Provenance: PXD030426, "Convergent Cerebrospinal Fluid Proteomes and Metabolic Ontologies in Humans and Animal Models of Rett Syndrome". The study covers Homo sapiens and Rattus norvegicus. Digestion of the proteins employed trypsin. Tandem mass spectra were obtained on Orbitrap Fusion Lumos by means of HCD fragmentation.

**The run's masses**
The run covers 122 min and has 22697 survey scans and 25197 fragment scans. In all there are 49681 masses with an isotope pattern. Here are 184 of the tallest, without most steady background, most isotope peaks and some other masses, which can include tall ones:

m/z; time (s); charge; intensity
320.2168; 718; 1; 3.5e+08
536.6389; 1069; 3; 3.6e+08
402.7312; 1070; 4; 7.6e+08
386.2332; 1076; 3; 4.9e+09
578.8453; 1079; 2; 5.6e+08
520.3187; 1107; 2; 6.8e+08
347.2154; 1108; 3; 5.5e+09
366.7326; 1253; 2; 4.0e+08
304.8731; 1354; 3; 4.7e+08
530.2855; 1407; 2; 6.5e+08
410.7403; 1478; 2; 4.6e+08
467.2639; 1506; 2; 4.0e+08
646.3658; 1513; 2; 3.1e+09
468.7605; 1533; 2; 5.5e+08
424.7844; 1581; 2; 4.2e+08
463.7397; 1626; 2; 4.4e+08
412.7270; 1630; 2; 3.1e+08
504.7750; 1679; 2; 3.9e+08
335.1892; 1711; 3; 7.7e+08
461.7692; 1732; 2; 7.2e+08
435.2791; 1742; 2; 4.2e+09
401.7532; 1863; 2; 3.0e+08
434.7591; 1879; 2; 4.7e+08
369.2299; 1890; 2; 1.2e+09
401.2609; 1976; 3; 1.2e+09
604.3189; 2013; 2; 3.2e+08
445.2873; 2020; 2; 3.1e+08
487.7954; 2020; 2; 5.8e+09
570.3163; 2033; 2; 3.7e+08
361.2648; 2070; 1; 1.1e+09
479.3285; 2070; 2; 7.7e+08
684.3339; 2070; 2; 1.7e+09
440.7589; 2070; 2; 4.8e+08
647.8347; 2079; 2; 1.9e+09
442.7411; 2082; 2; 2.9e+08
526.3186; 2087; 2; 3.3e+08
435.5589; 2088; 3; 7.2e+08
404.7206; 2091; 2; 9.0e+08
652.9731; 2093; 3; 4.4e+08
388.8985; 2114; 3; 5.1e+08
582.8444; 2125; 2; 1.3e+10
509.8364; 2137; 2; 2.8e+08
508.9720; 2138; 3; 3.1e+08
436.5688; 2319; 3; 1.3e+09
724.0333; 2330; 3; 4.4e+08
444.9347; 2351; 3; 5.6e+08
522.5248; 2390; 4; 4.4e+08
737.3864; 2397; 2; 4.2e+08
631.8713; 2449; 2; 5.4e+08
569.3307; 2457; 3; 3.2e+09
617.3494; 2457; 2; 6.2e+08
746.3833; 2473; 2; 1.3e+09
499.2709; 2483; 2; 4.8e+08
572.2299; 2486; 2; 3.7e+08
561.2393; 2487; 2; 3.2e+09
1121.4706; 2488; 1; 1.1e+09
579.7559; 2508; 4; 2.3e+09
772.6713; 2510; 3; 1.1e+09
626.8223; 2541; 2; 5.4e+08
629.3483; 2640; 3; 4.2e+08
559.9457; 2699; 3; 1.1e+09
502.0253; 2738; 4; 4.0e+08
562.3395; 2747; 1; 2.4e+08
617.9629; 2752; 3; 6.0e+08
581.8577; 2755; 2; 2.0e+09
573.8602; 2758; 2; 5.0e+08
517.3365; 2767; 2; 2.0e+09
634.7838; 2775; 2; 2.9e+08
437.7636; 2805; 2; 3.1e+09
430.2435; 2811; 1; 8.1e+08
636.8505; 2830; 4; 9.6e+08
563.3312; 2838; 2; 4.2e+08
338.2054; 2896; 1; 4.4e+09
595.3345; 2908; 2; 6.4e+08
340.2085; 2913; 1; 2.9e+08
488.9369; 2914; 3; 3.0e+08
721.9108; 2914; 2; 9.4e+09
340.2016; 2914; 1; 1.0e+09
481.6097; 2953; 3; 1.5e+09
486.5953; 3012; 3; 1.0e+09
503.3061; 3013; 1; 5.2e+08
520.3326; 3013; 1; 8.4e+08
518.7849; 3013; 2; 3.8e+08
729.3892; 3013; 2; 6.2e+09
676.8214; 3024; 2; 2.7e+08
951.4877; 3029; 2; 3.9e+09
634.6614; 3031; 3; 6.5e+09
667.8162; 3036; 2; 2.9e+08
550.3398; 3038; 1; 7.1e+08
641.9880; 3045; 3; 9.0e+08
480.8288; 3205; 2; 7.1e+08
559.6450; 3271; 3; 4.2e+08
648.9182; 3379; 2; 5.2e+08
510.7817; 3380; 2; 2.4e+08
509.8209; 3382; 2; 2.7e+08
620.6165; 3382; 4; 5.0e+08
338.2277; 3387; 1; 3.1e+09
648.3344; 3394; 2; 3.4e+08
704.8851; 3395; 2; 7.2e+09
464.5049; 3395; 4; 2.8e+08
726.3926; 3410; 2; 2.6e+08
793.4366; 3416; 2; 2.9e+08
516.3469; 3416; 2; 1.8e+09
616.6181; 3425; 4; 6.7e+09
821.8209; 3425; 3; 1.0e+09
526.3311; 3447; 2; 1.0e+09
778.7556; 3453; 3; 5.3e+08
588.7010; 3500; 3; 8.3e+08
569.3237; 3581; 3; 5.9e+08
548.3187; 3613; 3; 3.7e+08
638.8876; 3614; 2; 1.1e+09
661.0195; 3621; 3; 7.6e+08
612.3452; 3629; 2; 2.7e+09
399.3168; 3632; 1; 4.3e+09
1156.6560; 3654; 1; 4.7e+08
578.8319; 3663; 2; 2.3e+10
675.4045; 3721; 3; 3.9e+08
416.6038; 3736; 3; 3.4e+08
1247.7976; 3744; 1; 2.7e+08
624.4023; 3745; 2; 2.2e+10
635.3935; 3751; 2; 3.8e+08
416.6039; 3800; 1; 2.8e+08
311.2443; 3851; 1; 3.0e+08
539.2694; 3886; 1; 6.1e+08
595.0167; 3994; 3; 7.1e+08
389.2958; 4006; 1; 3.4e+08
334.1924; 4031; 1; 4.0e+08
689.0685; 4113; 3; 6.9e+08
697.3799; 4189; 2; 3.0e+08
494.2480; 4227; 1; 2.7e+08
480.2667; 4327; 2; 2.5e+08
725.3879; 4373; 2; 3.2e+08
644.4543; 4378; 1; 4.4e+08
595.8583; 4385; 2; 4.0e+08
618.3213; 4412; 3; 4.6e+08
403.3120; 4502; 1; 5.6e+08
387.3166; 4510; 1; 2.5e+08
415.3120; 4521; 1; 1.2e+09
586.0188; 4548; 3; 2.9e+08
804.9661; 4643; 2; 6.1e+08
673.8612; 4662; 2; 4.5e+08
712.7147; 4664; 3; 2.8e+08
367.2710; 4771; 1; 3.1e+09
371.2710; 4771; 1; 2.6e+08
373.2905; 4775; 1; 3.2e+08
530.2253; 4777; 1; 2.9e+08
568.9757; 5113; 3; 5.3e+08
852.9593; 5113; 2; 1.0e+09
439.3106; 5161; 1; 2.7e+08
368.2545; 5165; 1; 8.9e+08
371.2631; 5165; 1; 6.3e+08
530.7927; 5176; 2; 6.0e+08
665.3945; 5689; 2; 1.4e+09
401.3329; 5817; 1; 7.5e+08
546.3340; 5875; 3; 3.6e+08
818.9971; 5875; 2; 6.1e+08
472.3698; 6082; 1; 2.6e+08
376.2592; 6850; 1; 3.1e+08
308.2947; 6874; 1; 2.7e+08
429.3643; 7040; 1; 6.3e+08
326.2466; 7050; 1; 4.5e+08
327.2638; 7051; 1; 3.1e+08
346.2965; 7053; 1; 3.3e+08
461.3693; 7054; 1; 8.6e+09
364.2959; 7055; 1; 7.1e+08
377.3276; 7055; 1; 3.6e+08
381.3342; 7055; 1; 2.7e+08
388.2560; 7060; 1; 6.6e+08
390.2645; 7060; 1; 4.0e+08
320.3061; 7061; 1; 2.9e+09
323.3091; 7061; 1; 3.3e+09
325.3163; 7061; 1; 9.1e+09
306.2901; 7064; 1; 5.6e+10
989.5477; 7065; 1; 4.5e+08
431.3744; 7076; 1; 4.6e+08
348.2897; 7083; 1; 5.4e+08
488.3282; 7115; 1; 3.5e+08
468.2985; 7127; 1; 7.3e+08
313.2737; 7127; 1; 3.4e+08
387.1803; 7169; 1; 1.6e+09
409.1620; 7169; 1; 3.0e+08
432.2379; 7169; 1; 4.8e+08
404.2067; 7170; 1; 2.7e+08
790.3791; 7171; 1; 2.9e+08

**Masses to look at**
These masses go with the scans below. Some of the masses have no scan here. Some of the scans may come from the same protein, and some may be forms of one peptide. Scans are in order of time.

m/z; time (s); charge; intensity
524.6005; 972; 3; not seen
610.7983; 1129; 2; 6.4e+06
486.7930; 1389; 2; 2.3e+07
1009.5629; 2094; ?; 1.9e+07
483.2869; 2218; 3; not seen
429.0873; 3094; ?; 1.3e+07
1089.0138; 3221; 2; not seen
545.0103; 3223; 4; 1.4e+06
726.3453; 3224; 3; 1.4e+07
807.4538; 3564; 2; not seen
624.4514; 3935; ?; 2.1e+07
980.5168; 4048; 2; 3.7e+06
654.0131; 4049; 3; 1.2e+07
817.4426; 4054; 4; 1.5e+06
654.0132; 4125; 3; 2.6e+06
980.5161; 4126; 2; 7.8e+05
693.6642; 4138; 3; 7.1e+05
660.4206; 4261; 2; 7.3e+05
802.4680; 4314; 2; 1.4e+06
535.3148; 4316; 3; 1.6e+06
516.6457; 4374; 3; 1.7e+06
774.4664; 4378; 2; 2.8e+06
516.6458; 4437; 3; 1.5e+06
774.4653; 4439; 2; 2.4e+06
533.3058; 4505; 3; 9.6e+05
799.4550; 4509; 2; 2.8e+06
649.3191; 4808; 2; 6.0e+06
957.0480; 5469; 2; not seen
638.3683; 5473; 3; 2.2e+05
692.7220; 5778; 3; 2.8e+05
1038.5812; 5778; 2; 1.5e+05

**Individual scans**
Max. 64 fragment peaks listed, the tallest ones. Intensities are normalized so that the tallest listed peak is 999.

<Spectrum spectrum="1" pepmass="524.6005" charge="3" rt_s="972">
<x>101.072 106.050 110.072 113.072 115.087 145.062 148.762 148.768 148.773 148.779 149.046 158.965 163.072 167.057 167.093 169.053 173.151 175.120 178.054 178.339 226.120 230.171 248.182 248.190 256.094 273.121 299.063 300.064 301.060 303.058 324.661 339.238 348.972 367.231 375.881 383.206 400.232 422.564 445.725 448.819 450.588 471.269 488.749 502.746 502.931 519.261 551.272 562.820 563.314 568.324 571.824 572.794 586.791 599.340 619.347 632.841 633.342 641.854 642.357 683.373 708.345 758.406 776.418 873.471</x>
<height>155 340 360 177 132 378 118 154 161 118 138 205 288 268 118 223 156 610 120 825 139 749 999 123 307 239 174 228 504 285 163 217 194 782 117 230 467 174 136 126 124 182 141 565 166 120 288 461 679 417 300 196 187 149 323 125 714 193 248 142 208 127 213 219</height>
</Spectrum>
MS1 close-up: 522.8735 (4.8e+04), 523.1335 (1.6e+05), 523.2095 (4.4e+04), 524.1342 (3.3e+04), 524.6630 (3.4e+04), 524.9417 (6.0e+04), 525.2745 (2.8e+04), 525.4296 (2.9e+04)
Plausible peptides: {"[TMT6plex]-TREC[Carbamidomethyl]NNPAPQR": "secure"}
Source protein: Complement component C6 (C6, P13671, Homo sapiens)
Annotated peaks: imm(Q) 101.072; y(1) 175.120; intact tag 230.171; y(3)-NH3 383.206; y(3) 400.232; b(5)++ 445.725; y(4) 471.269; b(6)++ 502.746; b(7)++ 551.272; y(5) 568.324; b(8)++ 586.791; b(3)-NH3 599.340

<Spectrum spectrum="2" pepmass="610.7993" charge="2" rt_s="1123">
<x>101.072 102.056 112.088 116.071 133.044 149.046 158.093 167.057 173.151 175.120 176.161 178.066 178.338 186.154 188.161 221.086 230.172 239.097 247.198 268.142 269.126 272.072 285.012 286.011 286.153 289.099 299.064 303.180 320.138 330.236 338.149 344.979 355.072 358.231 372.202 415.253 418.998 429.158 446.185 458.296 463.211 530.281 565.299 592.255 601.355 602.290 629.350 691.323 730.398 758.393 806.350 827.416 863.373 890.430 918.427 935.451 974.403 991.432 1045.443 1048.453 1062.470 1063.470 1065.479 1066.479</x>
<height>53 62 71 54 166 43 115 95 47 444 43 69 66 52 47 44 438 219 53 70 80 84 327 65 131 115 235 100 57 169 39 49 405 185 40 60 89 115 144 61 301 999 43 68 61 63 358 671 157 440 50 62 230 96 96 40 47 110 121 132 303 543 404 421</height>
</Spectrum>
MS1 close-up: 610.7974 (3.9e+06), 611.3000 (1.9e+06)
Plausible peptides: {"[TMT6plex]-QGDVEC[Carbamidomethyl]QR": "secure"}
Source protein: Complement component C6 (C6, P13671, Homo sapiens)
Annotated peaks: imm(Q) 101.072; imm(E) 102.056; imm(R-NH3) 112.088; imm(C(cam)) 133.044; y(1)-NH3 158.093; y(1) 175.120; intact tag 230.172; y(2)-NH3 286.153; int. C[Carbamidomethyl]Q 289.099; y(2) 303.180; a(1) 330.236; b(1) 358.231; b(2) 415.253; y(3)-NH3 446.185; y(3) 463.211; b(3) 530.281; y(4) 592.255; a(4) 601.355; precursor-NH3++ 602.290; b(4) 629.350; y(5) 691.323; a(5) 730.398; b(5) 758.393; y(6) 806.350; y(7) 863.373; a(6) 890.430; b(6) 918.427

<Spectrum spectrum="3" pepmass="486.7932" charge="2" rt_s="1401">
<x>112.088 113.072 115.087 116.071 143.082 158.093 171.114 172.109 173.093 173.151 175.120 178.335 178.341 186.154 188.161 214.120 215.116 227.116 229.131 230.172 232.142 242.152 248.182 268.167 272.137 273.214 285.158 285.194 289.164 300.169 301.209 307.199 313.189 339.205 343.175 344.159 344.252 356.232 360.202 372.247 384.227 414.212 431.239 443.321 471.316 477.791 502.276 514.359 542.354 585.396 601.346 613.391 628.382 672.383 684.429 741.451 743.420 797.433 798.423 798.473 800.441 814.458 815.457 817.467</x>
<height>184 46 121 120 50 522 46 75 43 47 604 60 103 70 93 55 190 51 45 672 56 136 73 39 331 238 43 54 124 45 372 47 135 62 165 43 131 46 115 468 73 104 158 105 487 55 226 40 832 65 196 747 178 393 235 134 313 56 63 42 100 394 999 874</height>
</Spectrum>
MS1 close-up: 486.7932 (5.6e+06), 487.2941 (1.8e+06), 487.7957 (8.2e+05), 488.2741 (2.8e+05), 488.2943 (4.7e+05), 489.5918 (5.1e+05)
Plausible peptides: {"[TMT6plex]-GLAAAAGGR": "probable"}
Source protein: Isoform 2 of Mitoguardin 2 (MIGA2, Q7L4E1-2, Homo sapiens)
Annotated peaks: imm(R-NH3) 112.088; int. AA-CO 115.087; int. AA 143.082; y(1)-NH3 158.093; y(1) 175.120; int. AAA 214.120; y(2)-NH3 215.116; intact tag 230.172; y(2) 232.142; y(3)-NH3 272.137; int. AAAA 285.158; y(3) 289.164; y(4)-NH3 343.175; y(4) 360.202; y(5)-NH3 414.212; y(5) 431.239; a(3) 443.321; b(3) 471.316; precursor-H2O++ 477.791; y(6) 502.276; a(4) 514.359; b(4) 542.354; a(5) 585.396; b(5) 613.391; b(6) 684.429; b(7) 741.451; b(8) 798.473

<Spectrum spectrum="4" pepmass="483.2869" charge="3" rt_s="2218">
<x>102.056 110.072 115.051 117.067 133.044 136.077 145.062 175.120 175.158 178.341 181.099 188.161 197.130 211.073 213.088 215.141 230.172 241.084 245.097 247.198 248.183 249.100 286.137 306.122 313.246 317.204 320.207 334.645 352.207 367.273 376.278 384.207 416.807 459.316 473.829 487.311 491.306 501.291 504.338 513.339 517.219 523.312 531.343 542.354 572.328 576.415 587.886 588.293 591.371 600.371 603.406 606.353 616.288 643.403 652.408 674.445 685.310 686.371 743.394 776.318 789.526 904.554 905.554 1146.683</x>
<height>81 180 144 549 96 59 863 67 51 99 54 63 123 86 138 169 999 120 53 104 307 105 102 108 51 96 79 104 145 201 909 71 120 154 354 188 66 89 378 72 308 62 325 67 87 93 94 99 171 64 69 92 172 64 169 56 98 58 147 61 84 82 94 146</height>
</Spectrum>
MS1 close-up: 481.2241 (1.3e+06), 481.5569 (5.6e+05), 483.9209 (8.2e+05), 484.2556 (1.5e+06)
Plausible peptides: {"[TMT6plex]-SPSANGLSQK[TMT6plex] isolated at M+1": "probable"}
Source protein: Receptor-type tyrosine-protein phosphatase zeta (PTPRZ1, P23471, Homo sapiens)
Annotated peaks: intact tag 230.172; b(1) 317.204; y(1) 376.278; y(2)-NH3 487.311; b(3) 501.291; y(2) 504.338; b(4) 572.328; y(3) 591.371; b(5) 686.371; b(6) 743.394

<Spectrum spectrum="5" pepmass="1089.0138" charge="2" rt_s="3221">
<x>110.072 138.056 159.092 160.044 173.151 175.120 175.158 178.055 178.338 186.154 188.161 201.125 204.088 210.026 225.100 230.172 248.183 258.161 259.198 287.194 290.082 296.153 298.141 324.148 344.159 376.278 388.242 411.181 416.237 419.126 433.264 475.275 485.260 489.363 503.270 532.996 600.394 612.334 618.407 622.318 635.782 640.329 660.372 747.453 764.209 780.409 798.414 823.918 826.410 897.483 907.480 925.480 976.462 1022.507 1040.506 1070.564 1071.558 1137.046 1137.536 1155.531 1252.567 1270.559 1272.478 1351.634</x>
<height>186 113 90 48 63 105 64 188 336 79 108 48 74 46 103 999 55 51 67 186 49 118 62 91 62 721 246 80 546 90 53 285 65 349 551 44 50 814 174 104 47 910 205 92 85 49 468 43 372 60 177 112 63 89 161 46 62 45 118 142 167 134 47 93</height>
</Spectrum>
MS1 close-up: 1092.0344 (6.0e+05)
Plausible peptides: {"[TMT6plex]-GESHWVDDDC[Carbamidomethyl]EEIK[TMT6plex]": "secure"}
Source protein: Autotaxin (ENPP2, Q13822, Homo sapiens)
Annotated peaks: imm(H) 110.072; imm(W) 159.092; int. SH 225.100; intact tag 230.172; a(1) 259.198; b(1) 287.194; int. C[Carbamidomethyl]E 290.082; int. HW-CO 296.153; int. HW 324.148; y(1) 376.278; a(2) 388.242; int. SHW 411.181; b(2) 416.237; int. C[Carbamidomethyl]EE 419.126; a(3) 475.275; b(3)-H2O 485.260; y(2) 489.363; b(3) 503.270; y(3)-H2O 600.394; a(4) 612.334; y(3) 618.407; b(4)-H2O 622.318; b(9)++ 635.782; b(4) 640.329; y(4) 747.453; a(5) 798.414; b(5) 826.410; a(6) 897.483; y(5) 907.480; b(6) 925.480; y(6) 1022.507; b(7) 1040.506; y(7) 1137.536; b(8) 1155.531; y(8) 1252.567; b(9) 1270.559; y(9) 1351.634

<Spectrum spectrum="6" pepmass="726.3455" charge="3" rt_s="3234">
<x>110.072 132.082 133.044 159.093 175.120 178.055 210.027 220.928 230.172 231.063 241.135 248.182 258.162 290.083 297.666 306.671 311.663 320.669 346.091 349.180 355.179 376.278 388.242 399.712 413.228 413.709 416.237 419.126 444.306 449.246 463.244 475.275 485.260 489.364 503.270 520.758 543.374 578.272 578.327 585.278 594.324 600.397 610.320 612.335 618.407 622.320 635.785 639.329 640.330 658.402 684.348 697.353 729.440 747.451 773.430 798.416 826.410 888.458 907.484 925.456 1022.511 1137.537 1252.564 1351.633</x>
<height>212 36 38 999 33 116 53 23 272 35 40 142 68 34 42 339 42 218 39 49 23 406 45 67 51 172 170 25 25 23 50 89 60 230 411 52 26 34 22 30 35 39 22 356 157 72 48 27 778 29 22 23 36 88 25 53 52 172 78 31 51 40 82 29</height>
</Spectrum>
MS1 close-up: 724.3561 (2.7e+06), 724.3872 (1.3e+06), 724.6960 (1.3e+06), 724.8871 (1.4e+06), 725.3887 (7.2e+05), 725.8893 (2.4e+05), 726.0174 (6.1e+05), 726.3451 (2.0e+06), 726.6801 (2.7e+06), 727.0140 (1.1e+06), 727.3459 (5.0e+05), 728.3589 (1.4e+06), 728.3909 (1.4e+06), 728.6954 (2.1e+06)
The same neutral mass as scan 5, at another charge and at about the same time. Shared peaks include that scan's y(2), y(3), y(4), y(5), y(6), y(7), y(8) and y(9).
Plausible peptides: {"[TMT6plex]-GESHWVDDDC[Carbamidomethyl]EEIK[TMT6plex]": "secure"}
Source protein: Autotaxin (ENPP2, Q13822, Homo sapiens)
Annotated peaks: imm(H) 110.072; imm(C(cam)) 133.044; imm(W) 159.093; intact tag 230.172; int. DD 231.063; int. C[Carbamidomethyl]E 290.083; b(4)-H2O++ 311.663; b(4)++ 320.669; int. DDD 346.091; y(1) 376.278; a(2) 388.242; b(5)++ 413.709; b(2) 416.237; int. C[Carbamidomethyl]EE 419.126; b(6)++ 463.244; a(3) 475.275; b(3)-H2O 485.260; y(2) 489.364; b(3) 503.270; b(7)++ 520.758; b(8)++ 578.272; y(3)-H2O 600.397; a(4) 612.335; y(3) 618.407; b(4)-H2O 622.320; b(9)++ 635.785; b(4) 640.330; y(4)-H2O 729.440; y(4) 747.451; a(5) 798.416; b(5) 826.410; y(5) 907.484; y(6) 1022.511; y(7) 1137.537; y(8) 1252.564; y(9) 1351.633

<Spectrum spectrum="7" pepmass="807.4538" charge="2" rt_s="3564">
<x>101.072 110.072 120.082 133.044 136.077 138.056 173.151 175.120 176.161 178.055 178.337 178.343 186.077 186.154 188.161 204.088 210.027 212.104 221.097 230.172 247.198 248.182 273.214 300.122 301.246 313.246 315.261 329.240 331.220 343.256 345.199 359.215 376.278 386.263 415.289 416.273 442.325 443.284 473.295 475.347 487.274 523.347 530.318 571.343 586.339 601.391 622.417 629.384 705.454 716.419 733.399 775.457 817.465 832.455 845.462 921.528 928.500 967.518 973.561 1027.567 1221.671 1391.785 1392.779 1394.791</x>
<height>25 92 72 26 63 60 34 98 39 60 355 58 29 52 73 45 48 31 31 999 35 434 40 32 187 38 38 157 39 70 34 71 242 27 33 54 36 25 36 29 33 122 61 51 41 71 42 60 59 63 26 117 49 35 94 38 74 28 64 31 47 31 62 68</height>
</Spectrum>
Plausible peptides: {"[TMT6plex]-VSGGVSEM[Oxidation]VFK[TMT6plex]": "secure"}
Source protein: Receptor-type tyrosine-protein phosphatase zeta (PTPRZ1, P23471, Homo sapiens)
Annotated peaks: imm(F) 120.082; intact tag 230.172; a(1) 301.246; b(1) 329.240; y(1) 376.278; b(2) 416.273; b(3) 473.295; y(2) 523.347; b(4) 530.318; a(5) 601.391; y(3) 622.417; b(5) 629.384; y(4)-CH4SO 705.454; b(6) 716.419; precursor-CH4SO++ 775.457; a(7) 817.465; b(7) 845.462; y(6)-CH4SO 921.528; b(8)-CH4SO 928.500; y(6)-H2O 967.518; b(9)-CH4SO 1027.567; y(10)-CH4SO 1221.671

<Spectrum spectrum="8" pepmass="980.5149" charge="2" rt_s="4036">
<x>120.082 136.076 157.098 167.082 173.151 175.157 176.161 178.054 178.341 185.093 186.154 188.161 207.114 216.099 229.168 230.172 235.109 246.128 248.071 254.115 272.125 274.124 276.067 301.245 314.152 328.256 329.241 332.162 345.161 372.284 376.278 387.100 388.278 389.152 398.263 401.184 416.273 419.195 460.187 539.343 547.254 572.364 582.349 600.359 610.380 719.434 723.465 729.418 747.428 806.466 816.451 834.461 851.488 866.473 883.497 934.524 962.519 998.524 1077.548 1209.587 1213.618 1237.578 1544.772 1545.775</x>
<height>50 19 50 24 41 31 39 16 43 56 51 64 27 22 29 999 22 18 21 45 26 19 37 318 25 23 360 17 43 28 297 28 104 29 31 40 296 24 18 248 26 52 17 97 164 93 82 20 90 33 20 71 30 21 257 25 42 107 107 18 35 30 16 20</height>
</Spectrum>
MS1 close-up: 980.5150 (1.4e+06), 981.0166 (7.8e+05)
Plausible peptides: {"[TMT6plex]-VSPSFSQN[Deamidated]C[Carbamidomethyl]LAYK[TMT6plex]": "secure"}
Source protein: Autotaxin (ENPP2, Q13822, Homo sapiens)
Annotated peaks: imm(F) 120.082; imm(Y) 136.076; int. SP-CO 157.098; int. SP-H2O 167.082; int. SP 185.093; int. SF-CO 207.114; int. SQ 216.099; intact tag 230.172; int. SF 235.109; int. C[Carbamidomethyl]L-CO 246.128; int. N[Deamidated]C[Carbamidomethyl]-CO 248.071; int. SPS-H2O 254.115; int. SPS 272.125; int. C[Carbamidomethyl]L 274.124; int. N[Deamidated]C[Carbamidomethyl] 276.067; a(1) 301.245; int. PSF-H2O 314.152; b(1) 329.241; int. PSF 332.162; int. C[Carbamidomethyl]LA 345.161; y(1) 376.278; a(2) 388.278; int. N[Deamidated]C[Carbamidomethyl]L 389.152; b(2)-H2O 398.263; b(2) 416.273; int. SPSF 419.195; int. N[Deamidated]C[Carbamidomethyl]LA 460.187; y(2) 539.343; int. PSFSQ 547.254; a(4) 572.364; b(4)-H2O 582.349; b(4) 600.359; y(3) 610.380; a(5) 719.434; y(4) 723.465; b(5)-H2O 729.418; b(5) 747.428; a(6) 806.466; b(6)-H2O 816.451; b(6) 834.461; y(5)-NH3 866.473; y(5) 883.497; a(7) 934.524; b(7) 962.519; y(6) 998.524; b(8) 1077.548; a(9) 1209.587; y(8) 1213.618; b(9) 1237.578; y(11) 1544.772; y(11) M+1 1545.775

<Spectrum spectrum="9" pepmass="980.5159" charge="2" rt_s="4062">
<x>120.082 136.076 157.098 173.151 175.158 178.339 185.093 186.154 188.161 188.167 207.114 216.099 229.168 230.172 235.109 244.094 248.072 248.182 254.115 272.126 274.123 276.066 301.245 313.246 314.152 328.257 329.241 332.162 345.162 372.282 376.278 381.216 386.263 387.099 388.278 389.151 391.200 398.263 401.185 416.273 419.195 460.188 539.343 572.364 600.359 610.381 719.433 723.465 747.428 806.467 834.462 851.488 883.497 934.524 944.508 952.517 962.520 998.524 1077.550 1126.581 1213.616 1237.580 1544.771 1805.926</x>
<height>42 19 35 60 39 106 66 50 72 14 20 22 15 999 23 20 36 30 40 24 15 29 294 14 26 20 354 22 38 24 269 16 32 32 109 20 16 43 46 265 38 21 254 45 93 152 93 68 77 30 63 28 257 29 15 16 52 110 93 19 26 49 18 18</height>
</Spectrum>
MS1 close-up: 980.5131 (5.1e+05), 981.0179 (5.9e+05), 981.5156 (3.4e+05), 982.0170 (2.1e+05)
The same precursor as scan 8 and at about the same time. Recurring here: that scan's y(1), y(2), y(3), y(4), y(5), y(6), y(8) and y(11).
Plausible peptides: {"[TMT6plex]-VSPSFSQN[Deamidated]C[Carbamidomethyl]LAYK[TMT6plex]": "secure"}
Source protein: Autotaxin (ENPP2, Q13822, Homo sapiens)
Annotated peaks: imm(F) 120.082; imm(Y) 136.076; int. SP-CO 157.098; int. SP 185.093; int. SF-CO 207.114; int. SQ 216.099; intact tag 230.172; int. SF 235.109; int. QN[Deamidated] 244.094; int. N[Deamidated]C[Carbamidomethyl]-CO 248.072; int. SPS-H2O 254.115; int. SPS 272.126; int. C[Carbamidomethyl]L 274.123; int. N[Deamidated]C[Carbamidomethyl] 276.066; a(1) 301.245; int. PSF-H2O 314.152; b(1) 329.241; int. PSF 332.162; int. C[Carbamidomethyl]LA 345.162; y(1) 376.278; a(2) 388.278; int. N[Deamidated]C[Carbamidomethyl]L 389.151; b(2)-H2O 398.263; b(2) 416.273; int. SPSF 419.195; int. N[Deamidated]C[Carbamidomethyl]LA 460.188; y(2) 539.343; a(4) 572.364; b(4) 600.359; y(3) 610.381; a(5) 719.433; y(4) 723.465; b(5) 747.428; a(6) 806.467; b(6) 834.462; y(5) 883.497; a(7) 934.524; b(7)-H2O 944.508; b(7) 962.520; y(6) 998.524; b(8) 1077.550; y(7) 1126.581; y(8) 1213.616; b(9) 1237.580; y(11) 1544.771

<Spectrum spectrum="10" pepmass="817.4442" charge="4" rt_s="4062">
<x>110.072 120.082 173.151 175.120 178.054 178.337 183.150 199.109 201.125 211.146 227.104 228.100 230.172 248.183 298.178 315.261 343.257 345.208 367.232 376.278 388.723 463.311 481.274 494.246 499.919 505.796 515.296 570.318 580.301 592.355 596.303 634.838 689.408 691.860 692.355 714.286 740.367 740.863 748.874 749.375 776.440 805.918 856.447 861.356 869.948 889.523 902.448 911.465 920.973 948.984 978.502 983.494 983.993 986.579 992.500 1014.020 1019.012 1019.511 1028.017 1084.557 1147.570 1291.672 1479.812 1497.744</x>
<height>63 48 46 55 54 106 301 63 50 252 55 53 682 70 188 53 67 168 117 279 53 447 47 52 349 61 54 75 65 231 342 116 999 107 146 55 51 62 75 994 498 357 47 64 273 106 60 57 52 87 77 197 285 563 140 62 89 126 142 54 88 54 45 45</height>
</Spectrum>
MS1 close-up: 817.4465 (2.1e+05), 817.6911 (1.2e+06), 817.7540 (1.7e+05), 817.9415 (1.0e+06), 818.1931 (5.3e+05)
Plausible peptides: {"[TMT6plex]-HNDGK[TMT6plex]EENDIQTGSALLPLSPESK[TMT6plex]": "secure"}
Source protein: Receptor-type tyrosine-protein phosphatase zeta (PTPRZ1, P23471, Homo sapiens)
Annotated peaks: imm(H) 110.072; int. LP-CO 183.150; int. PE-CO 199.109; int. LS 201.125; int. LP 211.146; int. PE 227.104; intact tag 230.172; int. PLS 298.178; y(4)++ 345.208; b(1) 367.232; y(1) 376.278; y(5)++ 388.723; y(2) 463.311; b(2) 481.274; b(9)+++ 499.919; b(5)++ 505.796; b(6)++ 570.318; b(11)+++ 580.301; y(3) 592.355; b(3) 596.303; b(7)++ 634.838; y(4) 689.408; b(8)++ 691.860; b(9)-H2O++ 740.367; b(9)-NH3++ 740.863; b(9)++ 749.375; y(5) 776.440; b(10)++ 805.918; b(11)++ 869.948; y(6) 889.523; b(12)-H2O++ 911.465; b(13)++ 948.984; b(14)-H2O++ 983.494; b(14)-NH3++ 983.993; y(7) 986.579; b(14)++ 992.500; b(15)-H2O++ 1019.012; b(15)-NH3++ 1019.511; b(15)++ 1028.017; b(16)++ 1084.557; b(9) 1497.744

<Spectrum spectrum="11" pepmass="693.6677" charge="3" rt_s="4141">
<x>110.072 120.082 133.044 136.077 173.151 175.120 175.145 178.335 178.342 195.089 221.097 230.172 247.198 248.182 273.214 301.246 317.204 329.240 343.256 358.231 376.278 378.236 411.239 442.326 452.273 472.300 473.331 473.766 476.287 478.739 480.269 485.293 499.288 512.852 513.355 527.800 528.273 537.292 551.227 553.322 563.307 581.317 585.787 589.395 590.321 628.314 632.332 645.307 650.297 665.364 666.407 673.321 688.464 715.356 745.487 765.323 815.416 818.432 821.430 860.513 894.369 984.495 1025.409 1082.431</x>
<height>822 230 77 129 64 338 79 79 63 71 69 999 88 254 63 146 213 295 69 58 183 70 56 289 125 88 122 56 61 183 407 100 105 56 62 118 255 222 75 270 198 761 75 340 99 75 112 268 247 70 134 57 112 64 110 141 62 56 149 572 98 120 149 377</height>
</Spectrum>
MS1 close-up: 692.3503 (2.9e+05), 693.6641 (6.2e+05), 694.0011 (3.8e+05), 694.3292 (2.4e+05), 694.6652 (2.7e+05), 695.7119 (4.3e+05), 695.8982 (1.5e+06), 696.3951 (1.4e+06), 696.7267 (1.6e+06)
Plausible peptides: {"[TMT6plex]-VIFVGDHGMEDVTC[Carbamidomethyl]DR": "secure"}
Source protein: Autotaxin (ENPP2, Q13822, Homo sapiens)
Annotated peaks: imm(H) 110.072; imm(F) 120.082; imm(C(cam)) 133.044; y(1) 175.120; int. HG 195.089; intact tag 230.172; a(1) 301.246; b(1) 329.240; b(2) 442.326; b(7)++ 499.288; b(8)++ 527.800; y(4) 551.227; b(3) 589.395; y(5) 650.297; b(4) 688.464; b(11)++ 715.356; b(5) 745.487; y(6) 765.323; b(13)++ 815.416; b(6) 860.513; y(7) 894.369; y(8) 1025.409; y(9) 1082.431

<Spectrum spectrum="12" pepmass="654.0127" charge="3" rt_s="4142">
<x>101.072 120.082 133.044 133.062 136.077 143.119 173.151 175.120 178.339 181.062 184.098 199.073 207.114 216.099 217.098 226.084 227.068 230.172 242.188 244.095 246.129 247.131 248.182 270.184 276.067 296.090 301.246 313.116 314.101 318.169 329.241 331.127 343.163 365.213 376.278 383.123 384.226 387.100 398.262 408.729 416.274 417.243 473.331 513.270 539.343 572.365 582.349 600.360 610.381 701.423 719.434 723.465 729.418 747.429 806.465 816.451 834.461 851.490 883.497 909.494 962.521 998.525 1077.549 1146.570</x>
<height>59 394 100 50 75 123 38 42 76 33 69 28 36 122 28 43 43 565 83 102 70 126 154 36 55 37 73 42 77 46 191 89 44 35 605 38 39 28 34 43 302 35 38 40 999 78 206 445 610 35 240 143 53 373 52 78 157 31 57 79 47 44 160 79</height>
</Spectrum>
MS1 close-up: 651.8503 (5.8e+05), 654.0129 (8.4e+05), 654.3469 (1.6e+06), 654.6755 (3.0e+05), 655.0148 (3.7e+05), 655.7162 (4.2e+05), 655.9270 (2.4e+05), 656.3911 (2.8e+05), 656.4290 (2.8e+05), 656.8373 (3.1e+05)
The same neutral mass as scan 9, in a different charge state. The peaks in common include scan 9's b(7), b(8), y(1), y(2), y(3), y(4), y(5) and y(6).
Plausible peptides: {"[TMT6plex]-VSPSFSQN[Deamidated]C[Carbamidomethyl]LAYK[TMT6plex]": "secure"}
Source protein: Autotaxin (ENPP2, Q13822, Homo sapiens)
Annotated peaks: imm(Q) 101.072; imm(F) 120.082; imm(C(cam)) 133.044; imm(Y) 136.077; int. SQ 216.099; intact tag 230.172; int. QN[Deamidated] 244.095; int. N[Deamidated]C[Carbamidomethyl] 276.067; a(1) 301.246; int. SQN[Deamidated]-H2O 313.116; b(1) 329.241; int. SQN[Deamidated] 331.127; y(1) 376.278; b(2)-H2O 398.262; b(2) 416.274; y(2) 539.343; a(4) 572.365; b(4)-H2O 582.349; b(4) 600.360; y(3) 610.381; a(5) 719.434; y(4) 723.465; b(5)-H2O 729.418; b(5) 747.429; a(6) 806.465; b(6)-H2O 816.451; b(6) 834.461; y(5) 883.497; b(7) 962.521; y(6) 998.525; b(8) 1077.549

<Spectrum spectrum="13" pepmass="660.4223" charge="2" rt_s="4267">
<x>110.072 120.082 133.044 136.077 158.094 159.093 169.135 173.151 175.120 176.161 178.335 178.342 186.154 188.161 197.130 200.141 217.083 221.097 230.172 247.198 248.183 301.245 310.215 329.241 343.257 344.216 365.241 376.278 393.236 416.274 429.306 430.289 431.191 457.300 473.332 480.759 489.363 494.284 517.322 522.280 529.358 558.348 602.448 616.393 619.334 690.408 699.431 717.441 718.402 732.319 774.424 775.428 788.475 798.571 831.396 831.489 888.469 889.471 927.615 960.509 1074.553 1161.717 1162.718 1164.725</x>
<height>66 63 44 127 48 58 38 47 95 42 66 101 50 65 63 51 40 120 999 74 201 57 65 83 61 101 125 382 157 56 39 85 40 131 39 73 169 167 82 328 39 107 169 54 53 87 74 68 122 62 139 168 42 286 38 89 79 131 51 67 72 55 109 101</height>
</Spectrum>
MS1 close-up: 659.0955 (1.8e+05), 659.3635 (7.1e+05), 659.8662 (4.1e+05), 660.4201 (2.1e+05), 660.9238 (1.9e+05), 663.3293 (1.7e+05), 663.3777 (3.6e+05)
Plausible peptides: {"[TMT6plex]-YEPVLLK[TMT6plex]": "secure"}
Source protein: Receptor-type tyrosine-protein phosphatase zeta (PTPRZ1, P23471, Homo sapiens)
Annotated peaks: imm(Y) 136.077; intact tag 230.172; int. PVL 310.215; a(1) 365.241; y(1) 376.278; b(1) 393.236; y(2) 489.363; a(2) 494.284; b(2) 522.280; y(3) 602.448; b(3) 619.334; a(4) 690.408; b(4) 718.402; y(5) 798.571; b(5) 831.489; y(6) 927.615

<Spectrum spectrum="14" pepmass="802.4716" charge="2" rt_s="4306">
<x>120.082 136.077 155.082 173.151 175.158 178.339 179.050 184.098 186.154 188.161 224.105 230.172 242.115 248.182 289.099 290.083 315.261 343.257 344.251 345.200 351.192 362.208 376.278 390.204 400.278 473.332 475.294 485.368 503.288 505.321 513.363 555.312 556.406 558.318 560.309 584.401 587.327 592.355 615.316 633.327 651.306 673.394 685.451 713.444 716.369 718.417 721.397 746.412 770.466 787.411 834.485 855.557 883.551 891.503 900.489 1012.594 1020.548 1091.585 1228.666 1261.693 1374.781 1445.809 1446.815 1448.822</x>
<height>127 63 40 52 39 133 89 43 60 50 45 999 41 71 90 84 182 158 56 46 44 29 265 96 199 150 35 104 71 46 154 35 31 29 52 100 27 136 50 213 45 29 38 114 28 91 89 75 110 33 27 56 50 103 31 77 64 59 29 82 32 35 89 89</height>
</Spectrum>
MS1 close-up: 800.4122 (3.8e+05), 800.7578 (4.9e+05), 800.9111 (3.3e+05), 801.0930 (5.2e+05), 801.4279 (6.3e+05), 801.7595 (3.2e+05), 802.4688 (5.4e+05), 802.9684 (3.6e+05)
Plausible peptides: {"[TMT6plex]-IGLAEGLESEK[TMT6plex]": "secure"}
Source protein: Receptor-type tyrosine-protein phosphatase zeta (PTPRZ1, P23471, Homo sapiens)
Annotated peaks: intact tag 230.172; a(1) 315.261; b(1) 343.257; y(1) 376.278; b(2) 400.278; a(3) 485.368; y(2) 505.321; b(3) 513.363; a(4) 556.406; b(4) 584.401; y(3) 592.355; a(5) 685.451; b(5) 713.444; y(4) 721.397; b(6) 770.466; y(5) 834.485; a(7) 855.557; b(7) 883.551; y(6) 891.503; b(8) 1012.594; y(7) 1020.548; y(8) 1091.585; b(10) 1228.666; y(10) 1261.693

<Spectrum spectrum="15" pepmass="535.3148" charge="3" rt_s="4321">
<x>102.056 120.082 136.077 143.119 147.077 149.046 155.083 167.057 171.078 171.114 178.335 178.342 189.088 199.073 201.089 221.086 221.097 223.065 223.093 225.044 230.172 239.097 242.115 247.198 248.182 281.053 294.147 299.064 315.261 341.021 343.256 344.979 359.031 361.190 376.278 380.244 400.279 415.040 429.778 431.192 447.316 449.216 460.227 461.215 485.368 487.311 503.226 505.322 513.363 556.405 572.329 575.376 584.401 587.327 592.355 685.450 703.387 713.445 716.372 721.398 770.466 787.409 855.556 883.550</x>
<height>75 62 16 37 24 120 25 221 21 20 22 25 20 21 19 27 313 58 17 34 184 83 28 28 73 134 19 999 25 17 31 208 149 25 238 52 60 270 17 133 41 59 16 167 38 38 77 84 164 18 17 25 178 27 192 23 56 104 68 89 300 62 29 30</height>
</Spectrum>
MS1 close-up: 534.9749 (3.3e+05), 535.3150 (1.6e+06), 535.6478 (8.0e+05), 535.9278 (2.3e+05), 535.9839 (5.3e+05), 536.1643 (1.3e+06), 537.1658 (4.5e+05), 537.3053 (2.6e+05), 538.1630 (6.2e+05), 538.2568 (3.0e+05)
Same neutral mass as scan 14, at another charge and at about the same time. The peaks in common include scan 14's b(4), b(5), b(6), b(7), y(1), y(2), y(3) and y(4).
Plausible peptides: {"[TMT6plex]-IGLAEGLESEK[TMT6plex]": "secure"}
Source protein: Receptor-type tyrosine-protein phosphatase zeta (PTPRZ1, P23471, Homo sapiens)
Annotated peaks: imm(E) 102.056; intact tag 230.172; a(1) 315.261; b(1) 343.256; y(1) 376.278; b(2) 400.279; a(3) 485.368; y(2)-H2O 487.311; y(2) 505.322; b(3) 513.363; a(4) 556.405; b(4) 584.401; y(3) 592.355; a(5) 685.450; y(4)-H2O 703.387; b(5) 713.445; y(4) 721.398; b(6) 770.466; a(7) 855.556; b(7) 883.550

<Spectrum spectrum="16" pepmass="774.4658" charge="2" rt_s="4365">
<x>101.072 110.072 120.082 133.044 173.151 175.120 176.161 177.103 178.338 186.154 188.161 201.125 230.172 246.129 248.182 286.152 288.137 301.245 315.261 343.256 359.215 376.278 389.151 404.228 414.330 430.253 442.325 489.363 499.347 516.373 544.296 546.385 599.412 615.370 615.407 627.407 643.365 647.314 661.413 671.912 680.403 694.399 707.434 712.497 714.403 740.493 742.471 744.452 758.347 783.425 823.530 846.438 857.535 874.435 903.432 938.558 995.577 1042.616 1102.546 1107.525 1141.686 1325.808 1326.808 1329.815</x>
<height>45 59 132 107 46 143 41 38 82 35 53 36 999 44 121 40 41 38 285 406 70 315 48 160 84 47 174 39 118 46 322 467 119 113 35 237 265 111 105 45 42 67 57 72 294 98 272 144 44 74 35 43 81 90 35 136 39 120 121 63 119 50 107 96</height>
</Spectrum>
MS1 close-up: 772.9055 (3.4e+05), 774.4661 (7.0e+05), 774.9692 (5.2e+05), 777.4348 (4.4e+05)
Plausible peptides: {"[TMT6plex]-IVGQLM[Oxidation]DGLK[TMT6plex]": "secure"}
Source protein: Autotaxin (ENPP2, Q13822, Homo sapiens)
Annotated peaks: imm(Q) 101.072; intact tag 230.172; a(1) 315.261; b(1) 343.256; y(1) 376.278; a(2) 414.330; b(2) 442.325; y(2) 489.363; b(3) 499.347; y(3) 546.385; a(4) 599.412; b(4) 627.407; y(4) 661.413; a(5) 712.497; b(5) 740.493; precursor-CH4SO++ 742.471; y(5)-CH4SO 744.452; b(6)-CH4SO 823.530; y(6)-CH4SO 857.535; b(7)-CH4SO 938.558; b(8)-CH4SO 995.577; y(8)-CH4SO 1042.616; y(9)-CH4SO 1141.686
Likely co-fragmented peptide: [TMT6plex]-EANVAC[Carbamidomethyl]LDLGFQQGADTQR (3+), giving y(1) 175.120; y(3) 404.228; b(2) 430.253; b(3) 544.296; b(4) 643.365; y(6) 647.314; b(5) 714.403; b(6) 874.435; y(8) 903.432; b(8) 1102.546; y(10) 1107.525

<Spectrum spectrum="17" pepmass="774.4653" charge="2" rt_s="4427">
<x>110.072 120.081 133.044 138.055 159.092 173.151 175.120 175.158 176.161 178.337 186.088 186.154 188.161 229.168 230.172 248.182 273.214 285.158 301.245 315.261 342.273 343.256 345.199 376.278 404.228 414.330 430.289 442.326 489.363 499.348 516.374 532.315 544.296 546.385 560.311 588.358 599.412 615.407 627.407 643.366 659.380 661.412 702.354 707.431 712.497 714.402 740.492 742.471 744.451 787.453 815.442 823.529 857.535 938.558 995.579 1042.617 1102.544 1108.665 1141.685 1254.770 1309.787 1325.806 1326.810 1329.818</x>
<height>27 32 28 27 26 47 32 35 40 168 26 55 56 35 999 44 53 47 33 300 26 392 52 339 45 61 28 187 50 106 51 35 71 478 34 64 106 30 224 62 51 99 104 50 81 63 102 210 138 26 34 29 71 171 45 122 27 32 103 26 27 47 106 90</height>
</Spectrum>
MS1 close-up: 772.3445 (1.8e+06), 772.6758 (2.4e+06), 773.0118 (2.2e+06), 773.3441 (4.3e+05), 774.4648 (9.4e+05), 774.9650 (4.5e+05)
Same precursor as scan 16. Shared peaks include that scan's b(2), b(3), b(4), b(5), y(1), y(2), y(3) and y(4).
Plausible peptides: {"[TMT6plex]-IVGQLM[Oxidation]DGLK[TMT6plex]": "secure"}
Source protein: Autotaxin (ENPP2, Q13822, Homo sapiens)
Annotated peaks: intact tag 230.172; int. VGQ 285.158; a(1) 315.261; b(1) 343.256; y(1) 376.278; a(2) 414.330; b(2) 442.326; y(2) 489.363; b(3) 499.348; y(3) 546.385; a(4) 599.412; b(4) 627.407; y(4) 661.412; a(5) 712.497; b(5) 740.492; precursor-CH4SO++ 742.471; y(5)-CH4SO 744.451; b(6)-CH4SO 823.529; y(6)-CH4SO 857.535; b(7)-CH4SO 938.558; b(8)-CH4SO 995.579; y(8)-CH4SO 1042.617; b(9)-CH4SO 1108.665; y(9)-CH4SO 1141.685
Likely co-fragmented peptide: [TMT6plex]-EANVAC[Carbamidomethyl]LDLGFQQGADTQR (3+), giving y(1) 175.120; y(3) 404.228; b(3) 544.296; b(4) 643.366; b(5) 714.402; b(8) 1102.544

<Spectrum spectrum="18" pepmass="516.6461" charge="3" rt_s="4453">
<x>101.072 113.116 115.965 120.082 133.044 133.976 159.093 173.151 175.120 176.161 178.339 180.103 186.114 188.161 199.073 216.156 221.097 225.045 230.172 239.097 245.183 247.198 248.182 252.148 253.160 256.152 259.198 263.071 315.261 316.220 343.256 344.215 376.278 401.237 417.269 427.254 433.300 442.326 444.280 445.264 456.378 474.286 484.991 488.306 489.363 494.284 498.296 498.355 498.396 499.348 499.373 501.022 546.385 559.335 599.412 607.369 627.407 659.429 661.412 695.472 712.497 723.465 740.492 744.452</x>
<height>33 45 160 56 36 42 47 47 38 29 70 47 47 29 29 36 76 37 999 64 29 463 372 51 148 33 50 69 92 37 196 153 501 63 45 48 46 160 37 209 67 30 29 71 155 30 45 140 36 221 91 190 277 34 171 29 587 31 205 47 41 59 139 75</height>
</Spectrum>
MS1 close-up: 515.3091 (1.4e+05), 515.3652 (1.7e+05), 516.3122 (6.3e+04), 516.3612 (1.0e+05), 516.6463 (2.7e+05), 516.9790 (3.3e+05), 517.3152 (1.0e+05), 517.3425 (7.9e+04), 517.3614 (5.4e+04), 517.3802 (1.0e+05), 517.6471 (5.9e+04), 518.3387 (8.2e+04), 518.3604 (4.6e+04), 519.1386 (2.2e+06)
Same neutral mass as scan 17, in a different charge state and at about the same time. Recurring here: scan 17's b(2), b(3), b(4), b(5), y(1), y(2), y(3) and y(4).
Plausible peptides: {"[TMT6plex]-IVGQLM[Oxidation]DGLK[TMT6plex]": "secure"}
Source protein: Autotaxin (ENPP2, Q13822, Homo sapiens)
Annotated peaks: imm(Q) 101.072; intact tag 230.172; y(2)++ 245.183; a(1) 315.261; b(1) 343.256; y(1) 376.278; b(2) 442.326; y(2) 489.363; b(3) 499.348; y(3) 546.385; a(4) 599.412; b(4) 627.407; y(4) 661.412; a(5) 712.497; b(5)-NH3 723.465; b(5) 740.492; y(5)-CH4SO 744.452

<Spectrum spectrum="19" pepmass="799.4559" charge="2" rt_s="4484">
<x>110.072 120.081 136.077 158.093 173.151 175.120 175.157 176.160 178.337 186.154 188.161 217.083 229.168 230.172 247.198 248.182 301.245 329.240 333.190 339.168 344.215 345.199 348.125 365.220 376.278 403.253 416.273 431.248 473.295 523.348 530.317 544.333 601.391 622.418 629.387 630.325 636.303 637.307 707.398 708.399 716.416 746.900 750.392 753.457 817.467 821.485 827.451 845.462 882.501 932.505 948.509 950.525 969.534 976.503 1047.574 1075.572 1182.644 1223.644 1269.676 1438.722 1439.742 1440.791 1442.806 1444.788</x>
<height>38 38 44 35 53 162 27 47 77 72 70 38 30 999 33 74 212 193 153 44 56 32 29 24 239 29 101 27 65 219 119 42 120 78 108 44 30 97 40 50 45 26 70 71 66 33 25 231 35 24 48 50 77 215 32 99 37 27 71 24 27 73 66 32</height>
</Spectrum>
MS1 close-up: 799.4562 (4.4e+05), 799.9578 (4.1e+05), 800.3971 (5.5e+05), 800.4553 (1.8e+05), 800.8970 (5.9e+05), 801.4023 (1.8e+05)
Relative to scan 7, this peptide measures about 16.00 Da lighter. The peaks in common include that scan's b(3), b(4), b(5), b(6), b(7), y(1), y(2) and y(3).
Plausible peptides: {"[TMT6plex]-VSGGVSEMVFK[TMT6plex]": "secure"}
Source protein: Receptor-type tyrosine-protein phosphatase zeta (PTPRZ1, P23471, Homo sapiens)
Annotated peaks: imm(F) 120.081; int. SE 217.083; intact tag 230.172; a(1) 301.245; b(1) 329.240; int. SEM 348.125; y(1) 376.278; b(2) 416.273; b(3) 473.295; y(2) 523.348; b(4) 530.317; a(5) 601.391; y(3) 622.418; b(5) 629.387; b(6) 716.416; y(4) 753.457; a(7) 817.467; b(7)-H2O 827.451; b(7) 845.462; y(5) 882.501; a(8) 948.509; y(6) 969.534; b(8) 976.503; a(9) 1047.574; b(9) 1075.572; y(9) 1182.644; y(10) 1269.676

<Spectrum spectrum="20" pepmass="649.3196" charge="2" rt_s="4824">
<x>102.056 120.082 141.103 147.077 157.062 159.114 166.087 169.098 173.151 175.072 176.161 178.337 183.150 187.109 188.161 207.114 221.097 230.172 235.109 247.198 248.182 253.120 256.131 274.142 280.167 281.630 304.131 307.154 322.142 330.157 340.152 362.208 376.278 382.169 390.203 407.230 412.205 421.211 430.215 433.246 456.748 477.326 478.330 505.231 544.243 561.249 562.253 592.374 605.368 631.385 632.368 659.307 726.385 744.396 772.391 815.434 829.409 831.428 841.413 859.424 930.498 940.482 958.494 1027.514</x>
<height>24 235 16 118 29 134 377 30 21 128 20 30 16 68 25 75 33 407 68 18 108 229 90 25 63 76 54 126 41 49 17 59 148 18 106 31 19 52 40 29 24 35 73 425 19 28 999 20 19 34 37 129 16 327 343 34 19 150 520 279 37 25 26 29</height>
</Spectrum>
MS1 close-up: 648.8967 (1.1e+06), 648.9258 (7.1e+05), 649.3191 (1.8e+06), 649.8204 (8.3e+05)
Plausible peptides: {"[TMT6plex]-C[Carbamidomethyl]DGPLSVSSF": "secure"}
Source protein: Autotaxin (ENPP2, Q13822, Homo sapiens)
Annotated peaks: imm(F) 120.082; int. SS-CO 147.077; int. SS-H2O 157.062; int. SV-CO 159.114; y(1) 166.087; int. SV-H2O 169.098; int. SS 175.072; int. SV 187.109; intact tag 230.172; y(2)-H2O 235.109; y(2) 253.120; int. SVS-H2O 256.131; int. SVS 274.142; y(3)-H2O 322.142; y(3) 340.152; a(1) 362.208; b(1) 390.203; y(4)-H2O 421.211; b(2) 505.231; b(3)-H2O 544.243; b(3) 562.253; b(4) 659.307; a(5) 744.396; b(5) 772.391; a(6) 831.428; b(6)-H2O 841.413; b(6) 859.424; a(7) 930.498; b(7)-H2O 940.482; b(7) 958.494; b(8)-H2O 1027.514

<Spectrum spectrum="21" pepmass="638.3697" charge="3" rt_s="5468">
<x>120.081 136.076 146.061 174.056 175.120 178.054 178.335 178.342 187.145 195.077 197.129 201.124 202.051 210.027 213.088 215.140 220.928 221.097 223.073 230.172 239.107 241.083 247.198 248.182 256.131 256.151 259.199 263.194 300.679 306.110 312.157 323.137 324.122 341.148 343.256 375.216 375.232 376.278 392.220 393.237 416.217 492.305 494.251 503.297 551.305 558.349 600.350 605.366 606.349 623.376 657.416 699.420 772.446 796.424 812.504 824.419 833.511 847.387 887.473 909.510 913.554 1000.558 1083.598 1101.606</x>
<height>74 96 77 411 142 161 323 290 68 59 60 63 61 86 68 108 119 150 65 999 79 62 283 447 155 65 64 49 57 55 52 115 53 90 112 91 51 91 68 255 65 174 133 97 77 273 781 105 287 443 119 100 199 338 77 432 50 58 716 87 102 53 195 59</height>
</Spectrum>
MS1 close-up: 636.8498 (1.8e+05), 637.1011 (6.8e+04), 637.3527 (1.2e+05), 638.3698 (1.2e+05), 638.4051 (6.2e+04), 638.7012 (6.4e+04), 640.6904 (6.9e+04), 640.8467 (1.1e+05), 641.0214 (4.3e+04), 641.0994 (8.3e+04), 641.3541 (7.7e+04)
Plausible peptides: {"[TMT6plex]-LTNVDDITLVPGTLGR": "secure"}
Source protein: Autotaxin (ENPP2, Q13822, Homo sapiens)
Annotated peaks: y(1) 175.120; intact tag 230.172; int. PGT 256.131; y(6)++ 300.679; b(1) 343.256; y(5) 503.297; b(3) 558.349; y(6) 600.350; b(4) 657.416; y(7) 699.420; b(5) 772.446; y(8) 812.504; b(6) 887.473; y(9) 913.554; b(7) 1000.558; b(8)-H2O 1083.598; b(8) 1101.606

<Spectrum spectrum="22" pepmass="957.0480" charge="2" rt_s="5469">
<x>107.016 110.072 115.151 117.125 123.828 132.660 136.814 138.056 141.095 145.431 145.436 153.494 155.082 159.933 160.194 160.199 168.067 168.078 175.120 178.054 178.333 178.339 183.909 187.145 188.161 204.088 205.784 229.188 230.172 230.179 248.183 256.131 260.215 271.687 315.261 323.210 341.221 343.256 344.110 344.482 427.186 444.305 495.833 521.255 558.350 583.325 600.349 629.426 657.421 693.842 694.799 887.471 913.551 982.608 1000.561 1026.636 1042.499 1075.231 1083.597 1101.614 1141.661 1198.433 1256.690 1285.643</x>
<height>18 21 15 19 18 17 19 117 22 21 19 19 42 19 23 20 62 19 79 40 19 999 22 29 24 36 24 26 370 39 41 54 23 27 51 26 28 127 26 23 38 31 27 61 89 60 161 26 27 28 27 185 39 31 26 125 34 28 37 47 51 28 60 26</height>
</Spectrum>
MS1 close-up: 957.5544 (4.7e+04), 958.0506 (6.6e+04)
Same neutral mass as scan 21, at another charge and at about the same time. Recurring here: that scan's b(3), b(4), b(6), b(7), b(8), y(1), y(6) and y(9).
Plausible peptides: {"[TMT6plex]-LTNVDDITLVPGTLGR": "secure"}
Source protein: Autotaxin (ENPP2, Q13822, Homo sapiens)
Annotated peaks: y(1) 175.120; intact tag 230.172; int. PGT 256.131; a(1) 315.261; b(1) 343.256; b(2) 444.305; b(3) 558.350; y(6)-NH3 583.325; y(6) 600.349; a(4) 629.426; b(4) 657.421; b(6) 887.471; y(9) 913.551; b(7) 1000.561; y(10) 1026.636; b(8)-H2O 1083.597; b(8) 1101.614; y(11) 1141.661; y(12) 1256.690

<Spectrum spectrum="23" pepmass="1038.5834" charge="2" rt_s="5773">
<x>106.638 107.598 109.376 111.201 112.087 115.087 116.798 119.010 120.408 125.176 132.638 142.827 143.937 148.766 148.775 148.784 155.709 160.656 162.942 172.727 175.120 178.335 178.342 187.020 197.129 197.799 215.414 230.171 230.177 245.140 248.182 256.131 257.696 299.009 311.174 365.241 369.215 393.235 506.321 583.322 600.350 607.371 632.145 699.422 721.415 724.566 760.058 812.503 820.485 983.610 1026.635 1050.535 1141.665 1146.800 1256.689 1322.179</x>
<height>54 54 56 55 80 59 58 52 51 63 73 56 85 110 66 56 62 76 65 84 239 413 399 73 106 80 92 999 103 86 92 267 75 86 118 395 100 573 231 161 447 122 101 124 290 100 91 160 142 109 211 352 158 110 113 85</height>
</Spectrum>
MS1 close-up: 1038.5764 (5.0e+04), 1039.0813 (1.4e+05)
Compared with scan 21, this peptide measures about 163.06 Da heavier. Recurring here: that scan's y(1), y(6), y(7) and y(8). Moved by the same mass: scan 21's b(1) to 506.321 (b(2) here), b(3) to 721.415 (b(4) here), b(4) to 820.485 (b(5) here), b(6) to 1050.535 (b(7) here).
Plausible peptides: {"[TMT6plex]-YLTNVDDITLVPGTLGR": "secure"}
Source protein: Autotaxin (ENPP2, Q13822, Homo sapiens)
Annotated peaks: imm(R-NH3) 112.087; y(1) 175.120; int. VP 197.129; intact tag 230.171; int. PGT 256.131; a(1) 365.241; int. PGTL 369.215; b(1) 393.235; b(2) 506.321; y(6)-NH3 583.322; y(6) 600.350; b(3) 607.371; y(7) 699.422; b(4) 721.415; y(8) 812.503; b(5) 820.485; y(10) 1026.635; b(7) 1050.535; y(11) 1141.665; y(12) 1256.689

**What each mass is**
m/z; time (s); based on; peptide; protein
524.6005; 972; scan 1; [TMT6plex]-TREC[Carbamidomethyl]NNPAPQR; C6
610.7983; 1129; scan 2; [TMT6plex]-QGDVEC[Carbamidomethyl]QR; C6
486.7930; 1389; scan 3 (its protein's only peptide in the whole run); [TMT6plex]-GLAAAAGGR; MIGA2 (rests on one peptide)
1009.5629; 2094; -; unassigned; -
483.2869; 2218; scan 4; [TMT6plex]-SPSANGLSQK[TMT6plex] isolated at M+1; PTPRZ1
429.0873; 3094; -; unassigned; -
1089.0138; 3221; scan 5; [TMT6plex]-GESHWVDDDC[Carbamidomethyl]EEIK[TMT6plex]; ENPP2
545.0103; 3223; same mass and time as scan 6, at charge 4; [TMT6plex]-GESHWVDDDC[Carbamidomethyl]EEIK[TMT6plex]; ENPP2
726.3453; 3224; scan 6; [TMT6plex]-GESHWVDDDC[Carbamidomethyl]EEIK[TMT6plex]; ENPP2
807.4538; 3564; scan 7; [TMT6plex]-VSGGVSEM[Oxidation]VFK[TMT6plex]; PTPRZ1
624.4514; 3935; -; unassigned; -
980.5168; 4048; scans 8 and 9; [TMT6plex]-VSPSFSQN[Deamidated]C[Carbamidomethyl]LAYK[TMT6plex]; ENPP2
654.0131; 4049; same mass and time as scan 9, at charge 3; [TMT6plex]-VSPSFSQN[Deamidated]C[Carbamidomethyl]LAYK[TMT6plex]; ENPP2
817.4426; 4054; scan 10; [TMT6plex]-HNDGK[TMT6plex]EENDIQTGSALLPLSPESK[TMT6plex]; PTPRZ1
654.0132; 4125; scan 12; [TMT6plex]-VSPSFSQN[Deamidated]C[Carbamidomethyl]LAYK[TMT6plex]; ENPP2
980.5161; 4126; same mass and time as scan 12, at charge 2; [TMT6plex]-VSPSFSQN[Deamidated]C[Carbamidomethyl]LAYK[TMT6plex]; ENPP2
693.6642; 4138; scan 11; [TMT6plex]-VIFVGDHGMEDVTC[Carbamidomethyl]DR; ENPP2
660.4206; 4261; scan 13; [TMT6plex]-YEPVLLK[TMT6plex]; PTPRZ1
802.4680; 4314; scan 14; [TMT6plex]-IGLAEGLESEK[TMT6plex]; PTPRZ1
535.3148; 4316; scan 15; [TMT6plex]-IGLAEGLESEK[TMT6plex]; PTPRZ1
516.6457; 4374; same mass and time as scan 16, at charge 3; [TMT6plex]-IVGQLM[Oxidation]DGLK[TMT6plex]; ENPP2
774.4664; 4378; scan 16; [TMT6plex]-IVGQLM[Oxidation]DGLK[TMT6plex]; ENPP2
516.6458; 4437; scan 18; [TMT6plex]-IVGQLM[Oxidation]DGLK[TMT6plex]; ENPP2
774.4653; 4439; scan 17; [TMT6plex]-IVGQLM[Oxidation]DGLK[TMT6plex]; ENPP2
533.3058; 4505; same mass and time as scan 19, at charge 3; [TMT6plex]-VSGGVSEMVFK[TMT6plex]; PTPRZ1
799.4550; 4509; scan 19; [TMT6plex]-VSGGVSEMVFK[TMT6plex]; PTPRZ1
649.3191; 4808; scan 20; [TMT6plex]-C[Carbamidomethyl]DGPLSVSSF; ENPP2
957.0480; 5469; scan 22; [TMT6plex]-LTNVDDITLVPGTLGR; ENPP2
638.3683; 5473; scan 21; [TMT6plex]-LTNVDDITLVPGTLGR; ENPP2
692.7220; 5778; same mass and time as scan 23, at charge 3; [TMT6plex]-YLTNVDDITLVPGTLGR; ENPP2
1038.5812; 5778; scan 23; [TMT6plex]-YLTNVDDITLVPGTLGR; ENPP2

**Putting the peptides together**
- Scans 1 and 2: 2 peptides of Complement component C6 (C6, P13671, Homo sapiens). These scans cover residues 586-596 and 694-701 of its 934 residues.
- Scans 4, 7, 10, 13, 14, 15 and 19: 5 peptides of Receptor-type tyrosine-protein phosphatase zeta (PTPRZ1, P23471, Homo sapiens). These scans cover residues 112-122, 1269-1275, 1505-1538 and 1625-1635 of its 2315 residues.
- Scans 5, 6, 8, 9, 11, 12, 16, 17, 18, 20, 21, 22 and 23: 7 peptides of Autotaxin (ENPP2, Q13822, Homo sapiens). These scans cover residues 140-153, 335-344, 354-369, 376-392, 659-671 and 785-794 of its 863 residues.